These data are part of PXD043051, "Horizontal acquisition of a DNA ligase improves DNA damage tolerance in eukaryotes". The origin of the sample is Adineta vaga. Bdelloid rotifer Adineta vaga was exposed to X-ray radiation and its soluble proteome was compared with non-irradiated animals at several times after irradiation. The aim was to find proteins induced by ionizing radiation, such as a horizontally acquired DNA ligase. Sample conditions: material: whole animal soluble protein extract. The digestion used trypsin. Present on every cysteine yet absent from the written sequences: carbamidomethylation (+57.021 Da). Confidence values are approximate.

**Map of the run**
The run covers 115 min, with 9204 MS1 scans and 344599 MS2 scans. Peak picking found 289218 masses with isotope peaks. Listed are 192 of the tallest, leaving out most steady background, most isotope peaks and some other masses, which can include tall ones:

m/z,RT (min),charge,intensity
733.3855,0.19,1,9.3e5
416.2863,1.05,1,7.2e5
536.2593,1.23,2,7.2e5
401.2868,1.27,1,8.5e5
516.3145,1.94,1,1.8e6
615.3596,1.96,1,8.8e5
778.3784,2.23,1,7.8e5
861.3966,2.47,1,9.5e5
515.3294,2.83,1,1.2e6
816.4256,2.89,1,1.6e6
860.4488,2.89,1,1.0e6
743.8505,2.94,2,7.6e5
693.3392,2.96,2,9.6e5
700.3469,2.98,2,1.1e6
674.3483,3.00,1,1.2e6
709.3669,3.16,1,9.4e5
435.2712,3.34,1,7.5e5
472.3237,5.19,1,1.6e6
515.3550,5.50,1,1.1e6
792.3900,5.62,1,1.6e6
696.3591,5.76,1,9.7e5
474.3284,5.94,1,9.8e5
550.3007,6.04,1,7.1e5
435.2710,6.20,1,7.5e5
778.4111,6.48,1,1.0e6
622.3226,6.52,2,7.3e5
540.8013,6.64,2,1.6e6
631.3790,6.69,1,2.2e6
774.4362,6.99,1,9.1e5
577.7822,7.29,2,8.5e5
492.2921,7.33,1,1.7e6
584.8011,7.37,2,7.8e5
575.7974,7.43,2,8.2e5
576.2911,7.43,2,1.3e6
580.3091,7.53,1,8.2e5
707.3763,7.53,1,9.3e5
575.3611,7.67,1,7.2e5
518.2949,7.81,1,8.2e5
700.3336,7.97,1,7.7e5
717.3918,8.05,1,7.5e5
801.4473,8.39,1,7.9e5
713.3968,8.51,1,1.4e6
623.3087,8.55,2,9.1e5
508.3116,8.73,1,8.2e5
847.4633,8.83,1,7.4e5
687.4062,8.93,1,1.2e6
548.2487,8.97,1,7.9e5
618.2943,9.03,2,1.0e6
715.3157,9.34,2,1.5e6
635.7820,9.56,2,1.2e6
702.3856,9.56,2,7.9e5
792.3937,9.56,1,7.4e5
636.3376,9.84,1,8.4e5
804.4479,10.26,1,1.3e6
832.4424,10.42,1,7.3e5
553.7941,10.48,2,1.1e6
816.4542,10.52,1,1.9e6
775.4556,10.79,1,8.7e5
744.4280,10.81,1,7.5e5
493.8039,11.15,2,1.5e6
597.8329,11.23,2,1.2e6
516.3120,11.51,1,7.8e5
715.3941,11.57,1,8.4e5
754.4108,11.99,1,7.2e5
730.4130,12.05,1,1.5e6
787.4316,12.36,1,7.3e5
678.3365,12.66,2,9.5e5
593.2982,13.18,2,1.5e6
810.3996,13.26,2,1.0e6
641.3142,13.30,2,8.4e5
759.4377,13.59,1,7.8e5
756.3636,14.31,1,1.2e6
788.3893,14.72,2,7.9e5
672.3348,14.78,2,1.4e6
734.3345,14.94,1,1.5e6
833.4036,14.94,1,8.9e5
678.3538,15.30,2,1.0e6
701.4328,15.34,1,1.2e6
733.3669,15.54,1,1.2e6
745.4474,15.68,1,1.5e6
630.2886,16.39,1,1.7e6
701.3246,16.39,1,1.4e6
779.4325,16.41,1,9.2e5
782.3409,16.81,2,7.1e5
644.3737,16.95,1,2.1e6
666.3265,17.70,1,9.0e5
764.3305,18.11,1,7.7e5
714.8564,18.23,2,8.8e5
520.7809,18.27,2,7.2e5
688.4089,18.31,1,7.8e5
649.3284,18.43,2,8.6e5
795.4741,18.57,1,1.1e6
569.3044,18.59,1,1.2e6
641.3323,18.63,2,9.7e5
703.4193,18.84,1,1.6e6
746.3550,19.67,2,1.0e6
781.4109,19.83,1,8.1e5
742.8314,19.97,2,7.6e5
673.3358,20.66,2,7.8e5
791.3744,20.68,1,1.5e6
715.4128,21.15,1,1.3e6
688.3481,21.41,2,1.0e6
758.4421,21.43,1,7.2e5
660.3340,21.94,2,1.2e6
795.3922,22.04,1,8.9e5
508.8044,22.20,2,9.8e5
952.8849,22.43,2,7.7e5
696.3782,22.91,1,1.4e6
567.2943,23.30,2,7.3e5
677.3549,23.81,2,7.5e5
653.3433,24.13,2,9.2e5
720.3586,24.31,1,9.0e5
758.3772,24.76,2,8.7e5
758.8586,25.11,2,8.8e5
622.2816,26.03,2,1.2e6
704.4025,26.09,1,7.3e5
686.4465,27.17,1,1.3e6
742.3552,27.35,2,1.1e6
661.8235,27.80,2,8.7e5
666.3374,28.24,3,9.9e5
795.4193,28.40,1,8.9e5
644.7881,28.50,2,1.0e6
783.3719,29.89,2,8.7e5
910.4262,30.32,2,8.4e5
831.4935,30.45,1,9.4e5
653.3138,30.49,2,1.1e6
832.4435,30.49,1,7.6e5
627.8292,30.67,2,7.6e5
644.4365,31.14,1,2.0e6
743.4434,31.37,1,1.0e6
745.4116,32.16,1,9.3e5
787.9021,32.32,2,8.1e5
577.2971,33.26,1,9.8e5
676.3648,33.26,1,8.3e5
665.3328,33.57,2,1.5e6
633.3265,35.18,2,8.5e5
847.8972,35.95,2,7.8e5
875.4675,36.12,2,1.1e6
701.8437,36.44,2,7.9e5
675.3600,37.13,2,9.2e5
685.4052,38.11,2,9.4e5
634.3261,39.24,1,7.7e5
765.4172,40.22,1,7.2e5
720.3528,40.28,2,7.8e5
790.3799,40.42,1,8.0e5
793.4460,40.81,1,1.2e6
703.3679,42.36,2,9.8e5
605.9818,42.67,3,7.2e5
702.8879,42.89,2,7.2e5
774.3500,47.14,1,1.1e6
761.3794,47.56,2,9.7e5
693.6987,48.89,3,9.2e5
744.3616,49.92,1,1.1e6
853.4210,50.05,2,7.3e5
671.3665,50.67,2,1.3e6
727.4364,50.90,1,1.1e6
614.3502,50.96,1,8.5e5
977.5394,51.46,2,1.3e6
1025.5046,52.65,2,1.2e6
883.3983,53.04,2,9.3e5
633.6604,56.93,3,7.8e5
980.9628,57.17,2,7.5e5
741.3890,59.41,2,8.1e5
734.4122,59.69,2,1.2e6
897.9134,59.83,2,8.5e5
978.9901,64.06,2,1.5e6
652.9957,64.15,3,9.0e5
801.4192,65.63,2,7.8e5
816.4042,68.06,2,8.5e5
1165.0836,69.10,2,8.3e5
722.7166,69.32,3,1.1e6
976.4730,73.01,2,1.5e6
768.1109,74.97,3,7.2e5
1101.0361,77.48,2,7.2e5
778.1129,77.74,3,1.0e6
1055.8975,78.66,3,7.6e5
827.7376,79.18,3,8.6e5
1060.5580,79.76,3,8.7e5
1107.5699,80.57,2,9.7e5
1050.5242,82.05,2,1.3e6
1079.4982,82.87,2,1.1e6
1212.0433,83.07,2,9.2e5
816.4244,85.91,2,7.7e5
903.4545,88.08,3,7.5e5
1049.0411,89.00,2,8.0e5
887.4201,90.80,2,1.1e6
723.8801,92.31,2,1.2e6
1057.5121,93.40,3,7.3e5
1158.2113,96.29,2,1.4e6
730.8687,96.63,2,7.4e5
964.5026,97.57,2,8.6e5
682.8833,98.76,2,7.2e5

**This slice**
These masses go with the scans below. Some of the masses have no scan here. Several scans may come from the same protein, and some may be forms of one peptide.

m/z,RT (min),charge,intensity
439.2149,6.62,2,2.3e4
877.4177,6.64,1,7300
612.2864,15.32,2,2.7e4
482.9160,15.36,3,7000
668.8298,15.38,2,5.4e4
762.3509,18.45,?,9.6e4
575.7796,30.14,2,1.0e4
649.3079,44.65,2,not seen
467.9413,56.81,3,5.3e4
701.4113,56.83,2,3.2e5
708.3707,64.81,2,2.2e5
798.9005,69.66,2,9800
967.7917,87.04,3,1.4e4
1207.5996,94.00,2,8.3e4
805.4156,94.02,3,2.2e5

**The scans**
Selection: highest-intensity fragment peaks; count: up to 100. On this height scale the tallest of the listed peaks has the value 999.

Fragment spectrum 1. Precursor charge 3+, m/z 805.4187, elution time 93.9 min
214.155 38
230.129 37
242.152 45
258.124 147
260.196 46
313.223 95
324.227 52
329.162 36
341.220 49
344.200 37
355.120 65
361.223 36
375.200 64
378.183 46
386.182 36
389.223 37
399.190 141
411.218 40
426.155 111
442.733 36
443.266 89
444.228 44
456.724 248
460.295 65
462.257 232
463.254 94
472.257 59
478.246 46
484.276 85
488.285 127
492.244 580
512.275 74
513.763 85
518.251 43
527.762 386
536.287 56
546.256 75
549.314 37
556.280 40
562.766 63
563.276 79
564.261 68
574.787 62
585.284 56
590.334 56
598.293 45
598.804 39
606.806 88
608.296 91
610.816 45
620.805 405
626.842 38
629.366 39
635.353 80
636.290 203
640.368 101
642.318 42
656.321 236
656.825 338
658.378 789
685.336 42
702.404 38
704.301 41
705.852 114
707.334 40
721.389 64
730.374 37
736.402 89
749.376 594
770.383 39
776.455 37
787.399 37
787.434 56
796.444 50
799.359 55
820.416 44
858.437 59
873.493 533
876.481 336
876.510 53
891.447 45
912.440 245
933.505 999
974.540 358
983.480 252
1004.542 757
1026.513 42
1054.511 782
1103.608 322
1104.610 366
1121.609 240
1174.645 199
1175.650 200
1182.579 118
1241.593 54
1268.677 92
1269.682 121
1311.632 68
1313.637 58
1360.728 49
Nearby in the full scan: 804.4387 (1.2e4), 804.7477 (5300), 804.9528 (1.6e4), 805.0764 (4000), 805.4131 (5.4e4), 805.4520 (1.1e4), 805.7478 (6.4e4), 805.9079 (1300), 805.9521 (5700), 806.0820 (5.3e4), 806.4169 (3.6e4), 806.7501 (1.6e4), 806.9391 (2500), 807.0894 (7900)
Assignments:
m/z 260.20: y2 +LK
m/z 974.54: y10
m/z 355.12: b3 +GHC
m/z 426.16: b4 +A
m/z 636.29: b6 +PI
m/z 749.38: b7 +L
m/z 912.44: b8 +Y
m/z 456.72: b8 2+
m/z 983.48: b9 +A
m/z 492.24: b9 2+
m/z 1054.51: b10 +A
m/z 527.76: b10 2+
m/z 620.81: b11 2+ +W
m/z 1311.63: b12 +A
m/z 656.32: b12 2+
m/z 608.30: a6
m/z 324.23: internal-PIL
m/z 329.16: internal-AAW
m/z 344.20: internal-FPV
m/z 629.37: internal-PILYAA
m/z 656.83: b12 2+ iso1
Interpretation: GHCAPILYAAWAEAGAFPVGDLK
Confidence: 90%
Probably mixed in: AGLVFFTPNINIFR, 2+, precursor 804.95. Ions: b3 242.15, b4 341.22, b5 488.29, y4 549.31, b6 635.35, b7 736.40, y7 873.49, y9 1121.61, y10 1268.68

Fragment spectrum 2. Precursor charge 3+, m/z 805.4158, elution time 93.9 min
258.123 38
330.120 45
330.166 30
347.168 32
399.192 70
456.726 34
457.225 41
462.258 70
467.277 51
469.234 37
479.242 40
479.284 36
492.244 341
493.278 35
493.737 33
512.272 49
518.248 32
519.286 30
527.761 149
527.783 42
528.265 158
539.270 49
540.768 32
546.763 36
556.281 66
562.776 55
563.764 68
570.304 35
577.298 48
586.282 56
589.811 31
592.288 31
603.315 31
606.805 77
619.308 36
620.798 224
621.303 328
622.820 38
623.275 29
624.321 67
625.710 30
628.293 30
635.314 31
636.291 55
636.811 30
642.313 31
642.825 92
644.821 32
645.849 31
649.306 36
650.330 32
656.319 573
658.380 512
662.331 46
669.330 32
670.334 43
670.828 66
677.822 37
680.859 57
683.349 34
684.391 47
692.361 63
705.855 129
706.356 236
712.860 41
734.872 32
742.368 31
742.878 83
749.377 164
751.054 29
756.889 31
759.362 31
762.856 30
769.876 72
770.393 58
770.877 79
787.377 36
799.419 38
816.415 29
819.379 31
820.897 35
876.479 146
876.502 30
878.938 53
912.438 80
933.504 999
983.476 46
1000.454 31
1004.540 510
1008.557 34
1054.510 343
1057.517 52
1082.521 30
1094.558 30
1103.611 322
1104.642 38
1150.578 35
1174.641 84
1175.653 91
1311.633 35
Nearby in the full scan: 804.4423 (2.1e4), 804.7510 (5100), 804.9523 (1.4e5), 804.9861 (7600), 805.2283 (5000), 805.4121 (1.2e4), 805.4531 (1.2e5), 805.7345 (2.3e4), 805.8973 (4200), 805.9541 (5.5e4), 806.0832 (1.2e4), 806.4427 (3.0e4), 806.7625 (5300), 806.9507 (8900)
The same precursor as scan 1 and at about the same time. Recurring here: scan 1's b8 2+, b9, b9 2+, b10, b10 2+, b11 2+, b12 and b12 2+.
Assignments:
m/z 680.86: y13 2+
m/z 636.29: b6
m/z 749.38: b7 +L
m/z 912.44: b8 +Y
m/z 456.73: b8 2+
m/z 983.48: b9 +A
m/z 492.24: b9 2+
m/z 1054.51: b10 +A
m/z 527.76: b10 2+
m/z 620.80: b11 2+ +W
m/z 1311.63: b12 +A
m/z 656.32: b12 2+
m/z 742.88: y15-H2O 2+
m/z 528.27: b10 2+ iso1
m/z 621.30: b11 2+ iso1
Interpretation: GHCAPILYAAWAEAGAFPVGDLK
Confidence: 90%

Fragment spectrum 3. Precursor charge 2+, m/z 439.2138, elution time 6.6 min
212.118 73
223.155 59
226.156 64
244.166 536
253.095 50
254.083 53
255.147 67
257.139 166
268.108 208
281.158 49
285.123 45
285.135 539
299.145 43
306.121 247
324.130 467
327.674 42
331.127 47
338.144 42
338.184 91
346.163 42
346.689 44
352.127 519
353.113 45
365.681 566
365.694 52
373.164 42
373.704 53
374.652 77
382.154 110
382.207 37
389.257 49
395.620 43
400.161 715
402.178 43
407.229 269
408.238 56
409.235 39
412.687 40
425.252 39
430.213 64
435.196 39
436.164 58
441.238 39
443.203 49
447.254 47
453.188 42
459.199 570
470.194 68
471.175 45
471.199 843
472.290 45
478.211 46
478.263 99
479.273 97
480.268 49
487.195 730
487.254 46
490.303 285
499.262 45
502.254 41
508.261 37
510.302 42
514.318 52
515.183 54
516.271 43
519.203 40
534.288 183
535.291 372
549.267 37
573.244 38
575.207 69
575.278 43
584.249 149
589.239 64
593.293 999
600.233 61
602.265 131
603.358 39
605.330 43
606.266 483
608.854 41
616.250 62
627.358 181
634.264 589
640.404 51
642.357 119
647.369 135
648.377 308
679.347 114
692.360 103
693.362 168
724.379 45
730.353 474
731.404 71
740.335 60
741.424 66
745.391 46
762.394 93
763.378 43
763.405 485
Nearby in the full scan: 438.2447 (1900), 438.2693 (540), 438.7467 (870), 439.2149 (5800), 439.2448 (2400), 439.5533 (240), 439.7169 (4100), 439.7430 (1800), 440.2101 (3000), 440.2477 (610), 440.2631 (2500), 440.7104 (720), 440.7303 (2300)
Assignments:
m/z 244.17: y2 +PK
m/z 478.26: y4 +SF
m/z 593.29: y5 +D
m/z 730.35: y6 +H
m/z 365.68: y6 2+
m/z 285.14: b2 +FH
m/z 400.16: b3 +D
m/z 487.20: b4 +S
m/z 634.26: b5 +F
m/z 226.16: y2-H2O
m/z 575.28: y5-H2O
m/z 382.15: b3-H2O
m/z 616.25: b5-H2O
m/z 257.14: a2
m/z 459.20: a4
m/z 606.27: a5
m/z 430.21: parent-H2O 2+
Interpretation: FHDSFPK
Confidence: 98%

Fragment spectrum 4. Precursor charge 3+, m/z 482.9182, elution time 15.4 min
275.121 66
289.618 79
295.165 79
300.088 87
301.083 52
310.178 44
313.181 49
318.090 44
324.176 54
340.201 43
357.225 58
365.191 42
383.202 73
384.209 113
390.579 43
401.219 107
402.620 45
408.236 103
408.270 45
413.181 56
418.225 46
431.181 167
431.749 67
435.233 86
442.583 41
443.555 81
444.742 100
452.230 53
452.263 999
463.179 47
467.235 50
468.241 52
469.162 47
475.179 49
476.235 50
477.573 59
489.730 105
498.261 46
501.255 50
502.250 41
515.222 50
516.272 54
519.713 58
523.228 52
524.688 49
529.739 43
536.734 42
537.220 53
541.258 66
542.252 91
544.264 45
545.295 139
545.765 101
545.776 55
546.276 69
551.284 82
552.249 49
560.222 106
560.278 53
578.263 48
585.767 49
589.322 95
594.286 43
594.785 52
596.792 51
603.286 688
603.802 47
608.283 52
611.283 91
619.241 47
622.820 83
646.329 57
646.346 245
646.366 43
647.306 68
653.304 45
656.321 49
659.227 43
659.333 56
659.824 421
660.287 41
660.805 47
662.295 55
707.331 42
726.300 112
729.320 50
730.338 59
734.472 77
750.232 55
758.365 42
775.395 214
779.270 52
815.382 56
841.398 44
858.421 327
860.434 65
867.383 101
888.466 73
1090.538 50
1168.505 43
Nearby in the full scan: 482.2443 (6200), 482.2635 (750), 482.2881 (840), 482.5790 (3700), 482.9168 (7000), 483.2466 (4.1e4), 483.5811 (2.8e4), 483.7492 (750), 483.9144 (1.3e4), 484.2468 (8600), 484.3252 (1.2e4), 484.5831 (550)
Assignments:
m/z 452.26: y4
m/z 589.32: y5 +H
m/z 295.17: y5 2+
m/z 646.35: y6 +G
m/z 775.40: y7 +E
m/z 888.47: y8 +L
m/z 444.74: y8 2+
m/z 502.25: y9 2+ +D
m/z 1090.54: y10 +S
m/z 545.77: y10 2+
m/z 603.29: y11 2+ +D
m/z 659.82: y12 2+ +I
m/z 858.42: b8
m/z 435.23: y4-NH3
m/z 758.37: y7-NH3
m/z 594.29: y11-H2O 2+
m/z 541.26: b5-H2O
m/z 542.25: b5-NH3
m/z 841.40: b8-NH3
m/z 489.73: b9-NH3 2+
m/z 431.18: internal-IDSD
m/z 594.79: y11-H2O 2+ iso1
Interpretation: KIDSDLEGHPT[Dehydrated]PR
Confidence: 85%

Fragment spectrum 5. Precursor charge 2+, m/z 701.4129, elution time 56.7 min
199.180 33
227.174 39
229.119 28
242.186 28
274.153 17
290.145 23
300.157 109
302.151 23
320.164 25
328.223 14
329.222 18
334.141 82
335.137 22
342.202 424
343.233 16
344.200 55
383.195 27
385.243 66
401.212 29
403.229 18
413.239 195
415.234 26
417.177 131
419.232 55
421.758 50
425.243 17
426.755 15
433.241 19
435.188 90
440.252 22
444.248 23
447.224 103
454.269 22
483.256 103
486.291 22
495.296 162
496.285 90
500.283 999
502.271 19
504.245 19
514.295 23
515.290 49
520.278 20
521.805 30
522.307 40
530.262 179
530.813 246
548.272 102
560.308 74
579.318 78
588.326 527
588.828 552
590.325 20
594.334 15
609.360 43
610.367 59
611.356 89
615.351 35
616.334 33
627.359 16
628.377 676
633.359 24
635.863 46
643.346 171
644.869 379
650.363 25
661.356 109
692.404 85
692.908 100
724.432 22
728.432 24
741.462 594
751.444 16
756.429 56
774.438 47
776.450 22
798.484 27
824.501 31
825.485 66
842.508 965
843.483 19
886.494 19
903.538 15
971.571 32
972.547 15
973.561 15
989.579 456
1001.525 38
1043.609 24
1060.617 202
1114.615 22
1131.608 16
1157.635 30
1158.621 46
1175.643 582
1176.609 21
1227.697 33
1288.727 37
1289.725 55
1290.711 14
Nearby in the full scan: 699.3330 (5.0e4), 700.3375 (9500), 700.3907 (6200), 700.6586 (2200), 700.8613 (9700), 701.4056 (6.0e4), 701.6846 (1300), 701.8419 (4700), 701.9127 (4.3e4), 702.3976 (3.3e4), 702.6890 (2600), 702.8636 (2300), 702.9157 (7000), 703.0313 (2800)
Assignments: nothing assigned
Interpretation: no reliable match

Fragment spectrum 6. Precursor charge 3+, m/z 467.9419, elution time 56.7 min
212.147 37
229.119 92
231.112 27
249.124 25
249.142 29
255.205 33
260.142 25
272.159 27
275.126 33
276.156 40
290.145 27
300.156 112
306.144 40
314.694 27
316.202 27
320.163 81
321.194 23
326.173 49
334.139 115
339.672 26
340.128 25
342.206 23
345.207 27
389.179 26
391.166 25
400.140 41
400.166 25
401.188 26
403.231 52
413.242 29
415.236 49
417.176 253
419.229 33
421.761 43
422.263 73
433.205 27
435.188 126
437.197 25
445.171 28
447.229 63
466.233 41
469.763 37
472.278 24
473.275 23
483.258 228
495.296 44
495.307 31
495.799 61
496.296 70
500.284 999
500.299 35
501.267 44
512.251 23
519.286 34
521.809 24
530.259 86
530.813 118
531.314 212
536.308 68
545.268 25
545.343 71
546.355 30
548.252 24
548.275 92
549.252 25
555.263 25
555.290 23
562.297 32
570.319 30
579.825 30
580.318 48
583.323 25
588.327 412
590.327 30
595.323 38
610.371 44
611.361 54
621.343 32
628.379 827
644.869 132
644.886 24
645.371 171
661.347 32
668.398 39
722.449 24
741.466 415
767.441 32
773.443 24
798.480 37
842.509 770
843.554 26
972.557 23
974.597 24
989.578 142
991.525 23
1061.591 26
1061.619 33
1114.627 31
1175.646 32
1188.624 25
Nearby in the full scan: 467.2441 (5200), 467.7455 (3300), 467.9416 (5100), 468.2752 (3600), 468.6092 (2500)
Assignments: nothing assigned
Interpretation: none found

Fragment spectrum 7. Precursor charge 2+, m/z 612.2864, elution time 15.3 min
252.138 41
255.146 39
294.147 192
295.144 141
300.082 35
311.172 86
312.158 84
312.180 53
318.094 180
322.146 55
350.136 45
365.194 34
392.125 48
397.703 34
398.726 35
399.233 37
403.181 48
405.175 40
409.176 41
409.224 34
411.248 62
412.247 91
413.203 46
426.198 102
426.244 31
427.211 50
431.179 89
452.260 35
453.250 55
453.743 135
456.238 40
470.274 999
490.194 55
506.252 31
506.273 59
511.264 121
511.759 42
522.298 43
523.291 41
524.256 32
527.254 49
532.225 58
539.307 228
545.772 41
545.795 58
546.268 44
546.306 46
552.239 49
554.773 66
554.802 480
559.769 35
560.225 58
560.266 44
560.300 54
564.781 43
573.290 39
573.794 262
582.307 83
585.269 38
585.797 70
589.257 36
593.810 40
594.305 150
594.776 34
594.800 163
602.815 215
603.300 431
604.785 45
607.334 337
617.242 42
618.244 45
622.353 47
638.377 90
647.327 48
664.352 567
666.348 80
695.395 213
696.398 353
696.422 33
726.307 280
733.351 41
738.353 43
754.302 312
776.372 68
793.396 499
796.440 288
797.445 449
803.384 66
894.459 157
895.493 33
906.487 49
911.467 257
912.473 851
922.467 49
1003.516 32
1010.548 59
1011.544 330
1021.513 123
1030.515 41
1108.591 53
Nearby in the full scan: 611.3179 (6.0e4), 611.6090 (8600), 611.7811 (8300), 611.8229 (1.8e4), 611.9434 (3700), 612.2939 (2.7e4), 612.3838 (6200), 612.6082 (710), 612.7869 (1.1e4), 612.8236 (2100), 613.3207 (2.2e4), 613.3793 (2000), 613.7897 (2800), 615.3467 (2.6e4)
Assignments:
m/z 470.27: y4
m/z 607.33: y5 +H
m/z 664.35: y6 +G
m/z 793.40: y7 +E
m/z 906.49: y8 +L
m/z 453.74: y8 2+
m/z 1021.51: y9 +D
m/z 511.26: y9 2+
m/z 554.77: y10 2+ +S
m/z 318.09: b3 +DSD
m/z 431.18: b4 +L
m/z 560.23: b5 +E
m/z 617.24: b6 +G
m/z 754.30: b7 +H
m/z 255.15: y2-NH3
m/z 452.26: y4-H2O
m/z 453.25: y4-NH3
m/z 647.33: y6-NH3
m/z 776.37: y7-NH3
m/z 545.77: y10-H2O 2+
m/z 546.27: y10-NH3 2+
m/z 300.08: b3-H2O
m/z 403.18: a4
m/z 532.23: a5
m/z 726.31: a7
Interpretation: DSDLEGHPTPR
Confidence: 99%

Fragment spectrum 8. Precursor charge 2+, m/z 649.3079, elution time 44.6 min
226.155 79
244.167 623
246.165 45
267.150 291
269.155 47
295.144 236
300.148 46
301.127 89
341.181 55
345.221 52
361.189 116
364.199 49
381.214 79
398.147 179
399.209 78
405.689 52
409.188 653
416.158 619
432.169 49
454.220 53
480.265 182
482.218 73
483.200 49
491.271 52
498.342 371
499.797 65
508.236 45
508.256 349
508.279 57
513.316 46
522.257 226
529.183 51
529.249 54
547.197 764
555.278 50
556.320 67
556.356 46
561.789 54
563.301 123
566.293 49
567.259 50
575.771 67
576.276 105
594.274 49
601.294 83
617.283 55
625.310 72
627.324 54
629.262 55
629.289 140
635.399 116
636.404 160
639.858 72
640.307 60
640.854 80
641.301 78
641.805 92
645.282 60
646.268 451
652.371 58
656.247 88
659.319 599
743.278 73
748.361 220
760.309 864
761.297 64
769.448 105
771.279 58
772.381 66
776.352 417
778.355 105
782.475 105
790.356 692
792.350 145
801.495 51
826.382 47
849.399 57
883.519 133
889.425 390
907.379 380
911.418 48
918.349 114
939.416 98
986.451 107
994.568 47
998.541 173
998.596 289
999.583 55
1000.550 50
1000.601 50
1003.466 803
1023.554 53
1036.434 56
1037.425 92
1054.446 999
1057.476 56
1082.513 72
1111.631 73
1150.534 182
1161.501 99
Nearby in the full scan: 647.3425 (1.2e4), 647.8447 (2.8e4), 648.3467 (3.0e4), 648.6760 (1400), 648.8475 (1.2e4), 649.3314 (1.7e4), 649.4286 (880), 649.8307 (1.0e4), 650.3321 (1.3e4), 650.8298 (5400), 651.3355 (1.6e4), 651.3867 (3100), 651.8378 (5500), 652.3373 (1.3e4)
Assignments:
m/z 244.17: y2 +PK
m/z 522.26: y4 +YD
m/z 659.32: y5 +H
m/z 790.36: y6 +M
m/z 889.43: y7 +V
m/z 1003.47: y8 +N
m/z 1150.53: y9 +F
m/z 575.77: y9 2+
m/z 295.14: b2 +FF
m/z 409.19: b3 +N
m/z 508.26: b4 +V
m/z 776.35: b6 +MH
m/z 939.42: b7 +Y
m/z 1054.45: b8 +D
m/z 226.16: y2-H2O
m/z 341.18: y3-H2O
m/z 641.30: y5-H2O
m/z 567.26: y9-NH3 2+
m/z 1036.43: b8-H2O
m/z 1037.43: b8-NH3
m/z 267.15: a2
m/z 748.36: a6
m/z 911.42: a7
m/z 640.31: parent-H2O 2+
m/z 301.13: internal-HY
m/z 361.19: internal-FNV
m/z 416.16: internal-HYD
m/z 432.17: internal-MHY
m/z 482.22: internal-NVMH
m/z 547.20: internal-MHYD
Interpretation: FFNVMHYDPK
Confidence: 99%

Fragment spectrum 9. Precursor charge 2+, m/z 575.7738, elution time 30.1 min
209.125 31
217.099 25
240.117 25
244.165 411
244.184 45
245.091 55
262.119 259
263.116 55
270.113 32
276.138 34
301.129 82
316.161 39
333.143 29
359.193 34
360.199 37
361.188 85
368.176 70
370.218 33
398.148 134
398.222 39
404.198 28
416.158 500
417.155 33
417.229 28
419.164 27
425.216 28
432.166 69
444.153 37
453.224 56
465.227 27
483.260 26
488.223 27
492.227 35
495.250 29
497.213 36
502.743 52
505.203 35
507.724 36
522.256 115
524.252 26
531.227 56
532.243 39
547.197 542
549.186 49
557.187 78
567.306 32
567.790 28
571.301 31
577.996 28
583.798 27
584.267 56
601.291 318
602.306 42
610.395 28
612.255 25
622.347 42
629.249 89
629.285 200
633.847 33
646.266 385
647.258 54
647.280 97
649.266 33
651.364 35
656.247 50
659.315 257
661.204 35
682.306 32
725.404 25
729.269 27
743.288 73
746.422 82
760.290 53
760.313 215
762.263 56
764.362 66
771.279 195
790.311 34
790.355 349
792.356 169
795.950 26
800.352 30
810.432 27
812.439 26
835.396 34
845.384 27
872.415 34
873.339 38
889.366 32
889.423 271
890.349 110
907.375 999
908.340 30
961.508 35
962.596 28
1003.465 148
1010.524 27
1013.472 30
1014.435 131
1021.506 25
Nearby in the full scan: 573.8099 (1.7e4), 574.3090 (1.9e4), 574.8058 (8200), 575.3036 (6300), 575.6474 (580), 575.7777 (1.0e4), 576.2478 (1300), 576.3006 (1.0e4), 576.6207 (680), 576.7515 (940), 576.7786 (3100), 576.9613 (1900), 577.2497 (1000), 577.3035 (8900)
Compared with scan 8, this peptide measures about 147.07 Da lighter. The peaks in common include scan 8's y2, y4, y5, y6, y7 and y8. Shifted by that mass: scan 8's b3 to 262.12 (b2 here), b4 to 361.19 (b3 here), b6 to 629.29 (b5 here), b7 to 792.36 (b6 here), b8 to 907.38 (b7 here).
Assignments:
m/z 244.17: y2 +PK
m/z 359.19: y3 +D
m/z 522.26: y4 +Y
m/z 659.32: y5 +H
m/z 790.36: y6 +M
m/z 889.42: y7 +V
m/z 1003.47: y8 +N
m/z 262.12: b2 +FN
m/z 361.19: b3 +V
m/z 492.23: b4 +M
m/z 629.29: b5 +H
m/z 792.36: b6 +Y
m/z 907.38: b7 +D
m/z 245.09: b2-NH3
m/z 612.26: b5-NH3
m/z 889.37: b7-H2O
m/z 890.35: b7-NH3
m/z 601.29: a5
m/z 368.18: internal-VMH
m/z 416.16: internal-HYD
m/z 547.20: internal-MHYD
Interpretation: FNVMHYDPK
Confidence: 99%

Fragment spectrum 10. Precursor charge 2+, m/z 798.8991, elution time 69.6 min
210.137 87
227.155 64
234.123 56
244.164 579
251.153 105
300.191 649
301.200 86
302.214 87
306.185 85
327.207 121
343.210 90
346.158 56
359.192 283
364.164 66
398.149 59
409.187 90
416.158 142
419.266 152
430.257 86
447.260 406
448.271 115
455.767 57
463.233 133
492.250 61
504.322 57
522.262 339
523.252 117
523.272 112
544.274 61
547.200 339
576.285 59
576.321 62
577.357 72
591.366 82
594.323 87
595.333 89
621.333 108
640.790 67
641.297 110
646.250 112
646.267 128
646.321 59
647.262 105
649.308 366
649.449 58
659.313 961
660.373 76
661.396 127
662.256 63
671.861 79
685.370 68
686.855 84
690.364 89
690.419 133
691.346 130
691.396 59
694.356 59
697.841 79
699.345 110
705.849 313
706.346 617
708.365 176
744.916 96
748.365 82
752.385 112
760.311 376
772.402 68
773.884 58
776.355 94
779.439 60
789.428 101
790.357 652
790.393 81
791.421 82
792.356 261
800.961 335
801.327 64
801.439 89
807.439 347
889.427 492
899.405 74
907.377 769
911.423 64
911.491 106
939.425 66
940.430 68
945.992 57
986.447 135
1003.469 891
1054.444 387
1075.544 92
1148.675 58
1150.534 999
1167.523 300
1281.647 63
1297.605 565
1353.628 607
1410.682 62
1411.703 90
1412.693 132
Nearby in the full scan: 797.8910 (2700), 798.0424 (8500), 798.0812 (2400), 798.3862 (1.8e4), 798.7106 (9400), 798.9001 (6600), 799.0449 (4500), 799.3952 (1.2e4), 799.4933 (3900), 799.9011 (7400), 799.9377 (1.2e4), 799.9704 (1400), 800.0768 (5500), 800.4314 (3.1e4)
Compared with scan 8, the neutral mass is about 299.18 Da heavier. The peaks in common include that scan's y2, y4, y5, y6, y7, y8 and y9. Shifted by that mass: scan 8's b2 to 594.32 (b5 here), b3 to 708.37 (b6 here), b4 to 807.44 (b7 here), b6 to 1075.54 (b9 here), b8 to 1353.63 (b11 here).
Assignments:
m/z 244.16: y2 +PK
m/z 359.19: y3 +D
m/z 522.26: y4 +Y
m/z 659.31: y5 +H
m/z 790.36: y6 +M
m/z 889.43: y7 +V
m/z 1003.47: y8 +N
m/z 1150.53: y9 +F
m/z 1297.61: y10 +F
m/z 649.31: y10 2+
m/z 1410.68: y11 +L
m/z 705.85: y11 2+
m/z 300.19: b3 +SVL
m/z 447.26: b4 +F
m/z 594.32: b5 +F
m/z 708.37: b6 +N
m/z 807.44: b7 +V
m/z 1075.54: b9 +MH
m/z 1353.63: b11 +YD
m/z 641.30: y5-H2O
m/z 986.45: y8-NH3
m/z 640.79: y10-NH3 2+
m/z 576.32: b5-H2O
m/z 690.36: b6-H2O
m/z 691.35: b6-NH3
m/z 789.43: b7-H2O
m/z 419.27: a4
m/z 779.44: a7
m/z 790.39: parent-NH3 2+
m/z 409.19: internal-FFN
m/z 416.16: internal-HYD
m/z 547.20: internal-MHYD
Interpretation: SVLFFNVMHYDPK
Confidence: 99%

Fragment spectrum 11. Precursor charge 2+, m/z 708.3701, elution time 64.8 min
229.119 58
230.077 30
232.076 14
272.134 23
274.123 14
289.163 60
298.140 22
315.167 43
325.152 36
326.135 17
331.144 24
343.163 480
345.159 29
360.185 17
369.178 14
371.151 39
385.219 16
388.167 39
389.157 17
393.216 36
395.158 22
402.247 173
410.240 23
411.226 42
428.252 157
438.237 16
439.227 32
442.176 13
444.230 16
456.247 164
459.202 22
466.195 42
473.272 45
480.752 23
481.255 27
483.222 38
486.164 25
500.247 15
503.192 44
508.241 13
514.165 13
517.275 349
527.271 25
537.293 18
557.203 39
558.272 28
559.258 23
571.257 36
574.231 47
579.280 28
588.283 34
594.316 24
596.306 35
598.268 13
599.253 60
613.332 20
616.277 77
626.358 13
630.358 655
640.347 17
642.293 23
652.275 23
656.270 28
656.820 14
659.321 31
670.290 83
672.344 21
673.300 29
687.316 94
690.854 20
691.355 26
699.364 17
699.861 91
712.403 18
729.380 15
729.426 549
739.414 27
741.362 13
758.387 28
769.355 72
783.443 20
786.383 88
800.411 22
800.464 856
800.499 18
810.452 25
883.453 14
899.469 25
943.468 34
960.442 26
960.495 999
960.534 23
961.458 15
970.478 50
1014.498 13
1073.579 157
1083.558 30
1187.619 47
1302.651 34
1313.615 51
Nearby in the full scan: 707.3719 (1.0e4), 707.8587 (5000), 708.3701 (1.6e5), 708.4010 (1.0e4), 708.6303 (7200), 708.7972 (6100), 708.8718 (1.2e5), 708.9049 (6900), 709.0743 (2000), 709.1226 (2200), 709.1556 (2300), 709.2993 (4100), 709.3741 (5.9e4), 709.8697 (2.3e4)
Assignments:
m/z 289.16: y2 +NR
m/z 729.43: y6
m/z 800.46: y7 +A
m/z 960.50: y8 +C
m/z 480.75: y8 2+
m/z 1073.58: y9 +L
m/z 537.29: y9 2+
m/z 1187.62: y10 +N
m/z 594.32: y10 2+
m/z 1302.65: y11 +D
m/z 229.12: b2 +LD
m/z 343.16: b3 +N
m/z 456.25: b4 +L
m/z 616.28: b5 +C
m/z 687.32: b6 +A
m/z 272.13: y2-NH3
m/z 712.40: y6-NH3
m/z 783.44: y7-NH3
m/z 943.47: y8-NH3
m/z 325.15: b3-H2O
m/z 326.14: b3-NH3
m/z 438.24: b4-H2O
m/z 598.27: b5-H2O
m/z 599.25: b5-NH3
m/z 670.29: b6-NH3
m/z 315.17: a3
m/z 428.25: a4
m/z 588.28: a5
m/z 659.32: a6
m/z 699.36: parent-H2O 2+
m/z 699.86: parent-NH3 2+
m/z 230.08: internal-DN
m/z 232.08: internal-CA
m/z 274.12: internal-LC
m/z 345.16: internal-LCA
m/z 388.17: internal-NLC
m/z 459.20: internal-NLCA
m/z 503.19: internal-DNLC
m/z 481.26: y8 2+ iso1
Interpretation: LDNLCAIIDVNR
Confidence: 99%

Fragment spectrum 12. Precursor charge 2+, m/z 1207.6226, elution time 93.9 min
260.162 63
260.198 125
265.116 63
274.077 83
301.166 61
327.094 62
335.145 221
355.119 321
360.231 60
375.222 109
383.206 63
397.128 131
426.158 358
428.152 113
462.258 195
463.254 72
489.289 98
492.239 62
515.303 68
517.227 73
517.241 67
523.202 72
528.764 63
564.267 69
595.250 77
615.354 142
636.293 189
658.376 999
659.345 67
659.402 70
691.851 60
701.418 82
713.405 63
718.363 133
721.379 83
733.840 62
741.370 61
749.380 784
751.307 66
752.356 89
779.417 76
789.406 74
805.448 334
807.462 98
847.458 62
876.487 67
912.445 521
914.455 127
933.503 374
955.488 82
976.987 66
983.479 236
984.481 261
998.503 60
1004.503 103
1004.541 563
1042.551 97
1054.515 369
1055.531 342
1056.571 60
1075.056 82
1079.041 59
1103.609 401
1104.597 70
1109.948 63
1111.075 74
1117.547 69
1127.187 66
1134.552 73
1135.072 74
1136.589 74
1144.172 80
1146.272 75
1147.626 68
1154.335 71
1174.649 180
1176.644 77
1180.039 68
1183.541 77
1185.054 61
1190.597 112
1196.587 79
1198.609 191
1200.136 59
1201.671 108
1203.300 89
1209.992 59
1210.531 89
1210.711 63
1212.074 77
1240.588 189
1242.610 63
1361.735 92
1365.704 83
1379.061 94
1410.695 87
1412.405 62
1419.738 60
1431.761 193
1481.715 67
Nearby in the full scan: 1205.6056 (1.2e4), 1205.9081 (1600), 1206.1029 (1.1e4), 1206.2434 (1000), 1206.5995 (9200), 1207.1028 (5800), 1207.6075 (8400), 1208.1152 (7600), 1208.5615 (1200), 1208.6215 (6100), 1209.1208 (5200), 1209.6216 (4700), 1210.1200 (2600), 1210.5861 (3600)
The same neutral mass as scan 1, in a different charge state and at about the same time. Shared peaks include scan 1's b3, b4, b6, b7, b8, b9, b10 and y2.
Assignments:
m/z 260.20: y2 +LK
m/z 375.22: y3 +D
m/z 355.12: b3 +GHC
m/z 426.16: b4 +A
m/z 523.20: b5 +P
m/z 636.29: b6 +I
m/z 749.38: b7 +L
m/z 912.45: b8 +Y
m/z 983.48: b9 +A
m/z 1054.52: b10 +A
m/z 1240.59: b11 +W
m/z 1134.55: b22 2+
m/z 721.38: a7
m/z 955.49: a9
m/z 1198.61: parent-H2O 2+
m/z 984.48: b9 iso1
Interpretation: GHCAPILYAAWAEAGAFPVGDLK
Confidence: 90%

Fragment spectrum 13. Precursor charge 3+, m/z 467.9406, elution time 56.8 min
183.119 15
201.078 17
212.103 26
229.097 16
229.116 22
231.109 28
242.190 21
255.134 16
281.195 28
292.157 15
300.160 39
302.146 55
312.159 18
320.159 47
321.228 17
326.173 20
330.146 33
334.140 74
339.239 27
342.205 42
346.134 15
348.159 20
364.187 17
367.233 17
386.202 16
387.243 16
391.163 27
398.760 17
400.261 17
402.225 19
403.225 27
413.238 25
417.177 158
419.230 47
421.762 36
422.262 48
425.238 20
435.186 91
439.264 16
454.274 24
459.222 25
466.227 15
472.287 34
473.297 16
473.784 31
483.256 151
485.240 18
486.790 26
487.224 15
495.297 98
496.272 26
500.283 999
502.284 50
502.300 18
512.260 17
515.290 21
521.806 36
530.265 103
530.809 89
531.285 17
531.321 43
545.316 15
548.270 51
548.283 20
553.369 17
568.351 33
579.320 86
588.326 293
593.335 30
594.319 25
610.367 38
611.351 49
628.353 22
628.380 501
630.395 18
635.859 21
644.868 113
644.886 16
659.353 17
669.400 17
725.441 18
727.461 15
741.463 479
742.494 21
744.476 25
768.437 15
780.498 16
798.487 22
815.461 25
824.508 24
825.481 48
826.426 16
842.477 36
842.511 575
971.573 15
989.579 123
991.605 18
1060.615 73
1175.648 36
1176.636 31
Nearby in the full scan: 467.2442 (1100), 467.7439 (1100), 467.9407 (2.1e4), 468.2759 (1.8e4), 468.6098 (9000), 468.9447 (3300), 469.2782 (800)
Assignments: nothing assigned
Interpretation: none found

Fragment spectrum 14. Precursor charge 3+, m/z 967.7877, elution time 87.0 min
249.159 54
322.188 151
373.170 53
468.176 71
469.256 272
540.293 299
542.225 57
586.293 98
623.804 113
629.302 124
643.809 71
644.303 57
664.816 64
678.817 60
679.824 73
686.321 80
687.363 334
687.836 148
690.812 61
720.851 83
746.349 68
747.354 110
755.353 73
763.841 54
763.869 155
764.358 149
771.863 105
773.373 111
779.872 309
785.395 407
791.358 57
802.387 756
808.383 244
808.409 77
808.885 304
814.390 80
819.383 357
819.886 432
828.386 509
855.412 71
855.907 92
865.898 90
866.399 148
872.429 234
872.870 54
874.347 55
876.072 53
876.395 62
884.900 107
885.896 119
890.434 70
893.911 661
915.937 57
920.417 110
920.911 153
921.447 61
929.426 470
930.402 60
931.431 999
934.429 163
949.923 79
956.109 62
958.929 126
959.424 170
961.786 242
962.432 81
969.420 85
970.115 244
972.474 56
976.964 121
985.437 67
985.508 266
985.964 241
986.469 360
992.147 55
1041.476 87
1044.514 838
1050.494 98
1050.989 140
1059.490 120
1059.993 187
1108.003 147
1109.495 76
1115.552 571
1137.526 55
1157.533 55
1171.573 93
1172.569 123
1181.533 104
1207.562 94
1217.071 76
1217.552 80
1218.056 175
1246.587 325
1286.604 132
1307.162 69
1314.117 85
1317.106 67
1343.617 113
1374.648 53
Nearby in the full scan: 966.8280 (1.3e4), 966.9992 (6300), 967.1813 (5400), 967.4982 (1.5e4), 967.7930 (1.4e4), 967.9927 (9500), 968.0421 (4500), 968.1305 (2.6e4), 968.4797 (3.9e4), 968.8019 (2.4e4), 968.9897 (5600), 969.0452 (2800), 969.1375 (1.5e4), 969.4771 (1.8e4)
Assignments:
m/z 322.19: y2 +FR
m/z 469.26: y3 +F
m/z 540.29: y4 +A
m/z 687.36: y5 +F
m/z 802.39: y6 +D
m/z 931.43: y7 +E
m/z 1044.51: y8 +L
m/z 1115.55: y9 +A
m/z 1246.59: y10 +M
m/z 623.80: y10 2+
m/z 1374.65: y11 +Q
m/z 687.84: y11 2+
m/z 779.87: y13 2+ +PS
m/z 808.38: y14 2+ +G
m/z 865.90: y15 2+ +D
m/z 958.93: y17 2+ +GE
m/z 629.30: b6
m/z 686.32: b7 +G
m/z 785.40: b8 +V
m/z 872.43: b9 +S
m/z 985.51: b10 +I
m/z 1171.57: b12 +GE
m/z 586.29: b12 2+
m/z 1286.60: b13 +D
m/z 643.81: b13 2+
m/z 1343.62: b14 +G
m/z 720.85: b15 2+ +P
m/z 764.36: b16 2+ +S
m/z 828.39: b17 2+ +Q
m/z 893.91: b18 2+ +M
m/z 929.43: b19 2+ +A
m/z 985.96: b20 2+ +L
m/z 1050.49: b21 2+ +E
m/z 1108.00: b22 2+ +D
m/z 1181.53: b23 2+ +F
m/z 1217.07: b24 2+ +A
m/z 678.82: y11-H2O 2+
m/z 949.92: y17-H2O 2+
m/z 755.35: b16-H2O 2+
m/z 819.38: b17-H2O 2+
m/z 819.89: b17-NH3 2+
m/z 884.90: b18-H2O 2+
m/z 920.42: b19-H2O 2+
m/z 920.91: b19-NH3 2+
m/z 976.96: b20-H2O 2+
m/z 1041.48: b21-H2O 2+
m/z 249.16: a2
m/z 961.79: parent-H2O 3+
m/z 808.89: y14 2+ iso1
m/z 866.40: y15 2+ iso1
m/z 959.42: y17 2+ iso1
m/z 986.47: b20 2+ iso1
m/z 1050.99: b21 2+ iso1
m/z 1172.57: b12 iso1
Interpretation: YIGSHAGVSIGEDGPSQMALEDFAFFR
Confidence: 98%

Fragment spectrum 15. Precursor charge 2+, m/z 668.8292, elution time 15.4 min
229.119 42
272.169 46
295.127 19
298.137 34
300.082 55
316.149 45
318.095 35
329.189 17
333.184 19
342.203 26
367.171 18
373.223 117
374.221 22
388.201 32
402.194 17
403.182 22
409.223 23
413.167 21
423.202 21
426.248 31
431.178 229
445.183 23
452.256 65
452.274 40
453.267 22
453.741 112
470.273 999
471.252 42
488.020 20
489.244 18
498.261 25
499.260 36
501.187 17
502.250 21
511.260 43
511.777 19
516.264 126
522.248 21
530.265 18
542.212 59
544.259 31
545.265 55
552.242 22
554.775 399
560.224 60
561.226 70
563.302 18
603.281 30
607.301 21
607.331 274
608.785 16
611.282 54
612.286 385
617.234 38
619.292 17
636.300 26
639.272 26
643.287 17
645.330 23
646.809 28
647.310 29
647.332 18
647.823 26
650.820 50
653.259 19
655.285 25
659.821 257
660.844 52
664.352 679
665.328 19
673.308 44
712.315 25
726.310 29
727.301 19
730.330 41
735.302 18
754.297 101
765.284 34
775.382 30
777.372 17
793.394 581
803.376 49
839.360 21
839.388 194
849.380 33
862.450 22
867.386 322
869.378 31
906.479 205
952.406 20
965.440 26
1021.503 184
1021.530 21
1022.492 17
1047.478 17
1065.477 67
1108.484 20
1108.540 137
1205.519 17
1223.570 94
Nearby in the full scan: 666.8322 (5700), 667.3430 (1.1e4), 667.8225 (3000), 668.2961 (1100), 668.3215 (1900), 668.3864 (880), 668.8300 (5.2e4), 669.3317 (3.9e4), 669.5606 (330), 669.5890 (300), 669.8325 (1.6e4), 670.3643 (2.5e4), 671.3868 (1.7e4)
Against scan 7, the neutral mass is about 113.09 Da heavier. The peaks in common include that scan's y5, y6, y7, y8, y8 2+, y9, y9 2+ and y10 2+. Moved by the same mass: scan 7's b3 to 431.18 (b4 here), b4 to 544.26 (b5 here), b5 to 673.31 (b6 here), b6 to 730.33 (b7 here), b7 to 867.39 (b8 here).
Assignments:
m/z 272.17: y2 +PR
m/z 373.22: y3 +T
m/z 470.27: y4 +P
m/z 607.33: y5 +H
m/z 664.35: y6 +G
m/z 793.39: y7 +E
m/z 906.48: y8 +L
m/z 453.74: y8 2+
m/z 1021.50: y9 +D
m/z 511.26: y9 2+
m/z 1108.54: y10 +S
m/z 554.78: y10 2+
m/z 1223.57: y11 +D
m/z 612.29: y11 2+
m/z 229.12: b2 +ID
m/z 316.15: b3 +S
m/z 431.18: b4 +D
m/z 544.26: b5 +L
m/z 673.31: b6 +E
m/z 730.33: b7 +G
m/z 867.39: b8 +H
m/z 1065.48: b10 +PT
m/z 452.26: y4-H2O
m/z 647.33: y6-NH3
m/z 775.38: y7-H2O
m/z 388.20: y7-H2O 2+
m/z 502.25: y9-H2O 2+
m/z 603.28: y11-H2O 2+
m/z 298.14: b3-H2O
m/z 413.17: b4-H2O
m/z 655.29: b6-H2O
m/z 712.32: b7-H2O
m/z 849.38: b8-H2O
m/z 1047.48: b10-H2O
m/z 403.18: a4
m/z 516.26: a5
m/z 839.39: a8
m/z 659.82: parent-H2O 2+
m/z 300.08: internal-DSD-H2O
m/z 318.10: internal-DSD
Interpretation: IDSDLEGHPTPR
Confidence: 99%

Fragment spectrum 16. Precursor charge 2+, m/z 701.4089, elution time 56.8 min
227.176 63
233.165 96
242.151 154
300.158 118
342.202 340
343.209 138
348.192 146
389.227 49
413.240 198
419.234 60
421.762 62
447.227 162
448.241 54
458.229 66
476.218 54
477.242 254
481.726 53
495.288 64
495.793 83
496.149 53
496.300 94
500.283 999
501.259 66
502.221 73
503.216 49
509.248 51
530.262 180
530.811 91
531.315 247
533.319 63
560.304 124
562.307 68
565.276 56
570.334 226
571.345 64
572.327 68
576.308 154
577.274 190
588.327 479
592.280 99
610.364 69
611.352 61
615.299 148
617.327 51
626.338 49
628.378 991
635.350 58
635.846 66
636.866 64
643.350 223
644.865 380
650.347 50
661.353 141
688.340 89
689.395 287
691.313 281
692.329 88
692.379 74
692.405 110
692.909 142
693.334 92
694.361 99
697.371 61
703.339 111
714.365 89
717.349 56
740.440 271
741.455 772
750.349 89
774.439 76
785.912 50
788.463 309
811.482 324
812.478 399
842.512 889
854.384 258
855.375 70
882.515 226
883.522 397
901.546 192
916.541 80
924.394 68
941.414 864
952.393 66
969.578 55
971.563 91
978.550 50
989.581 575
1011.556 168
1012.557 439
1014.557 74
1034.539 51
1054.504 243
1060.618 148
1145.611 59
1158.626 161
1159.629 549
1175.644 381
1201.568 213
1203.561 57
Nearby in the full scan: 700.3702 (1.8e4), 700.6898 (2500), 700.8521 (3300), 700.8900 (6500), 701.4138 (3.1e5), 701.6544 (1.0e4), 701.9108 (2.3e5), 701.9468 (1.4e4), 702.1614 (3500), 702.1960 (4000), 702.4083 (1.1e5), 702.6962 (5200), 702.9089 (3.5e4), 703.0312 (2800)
Assignments: nothing assigned
Interpretation: unassigned

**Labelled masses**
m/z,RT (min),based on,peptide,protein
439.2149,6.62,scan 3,FHDSFPK,a variant or close relative of transketolase (A0A814S290)
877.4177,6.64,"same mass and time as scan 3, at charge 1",FHDSFPK,a variant or close relative of transketolase (A0A814S290)
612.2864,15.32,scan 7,DSDLEGHPTPR,transketolase (A0A814S290)
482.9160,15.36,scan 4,KIDSDLEGHPT[Dehydrated]PR,transketolase (A0A814S290)
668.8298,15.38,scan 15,IDSDLEGHPTPR,transketolase (A0A814S290)
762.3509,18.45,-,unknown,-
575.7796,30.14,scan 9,FNVMHYDPK,a variant or close relative of transketolase (A0A814S290)
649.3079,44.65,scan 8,FFNVMHYDPK,a variant or close relative of transketolase (A0A814S290)
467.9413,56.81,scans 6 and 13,unknown,-
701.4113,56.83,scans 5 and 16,unknown,-
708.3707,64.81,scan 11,LDNLCAIIDVNR,a variant or close relative of transketolase (A0A814S290)
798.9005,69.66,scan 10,SVLFFNVMHYDPK,a variant or close relative of transketolase (A0A814S290)
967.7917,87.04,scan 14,YIGSHAGVSIGEDGPSQMALEDFAFFR,a variant or close relative of transketolase (A0A814S290)
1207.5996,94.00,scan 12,GHCAPILYAAWAEAGAFPVGDLK,a variant or close relative of transketolase (A0A814S290)
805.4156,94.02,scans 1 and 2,GHCAPILYAAWAEAGAFPVGDLK,a variant or close relative of transketolase (A0A814S290)

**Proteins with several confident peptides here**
- Scans 1, 2, 3, 4, 7, 8, 9, 10, 11, 12, 14 and 15: 10 peptides of transketolase (XAT740_LOCUS20457, A0A814S290, Adineta ricciae) or of its close relatives.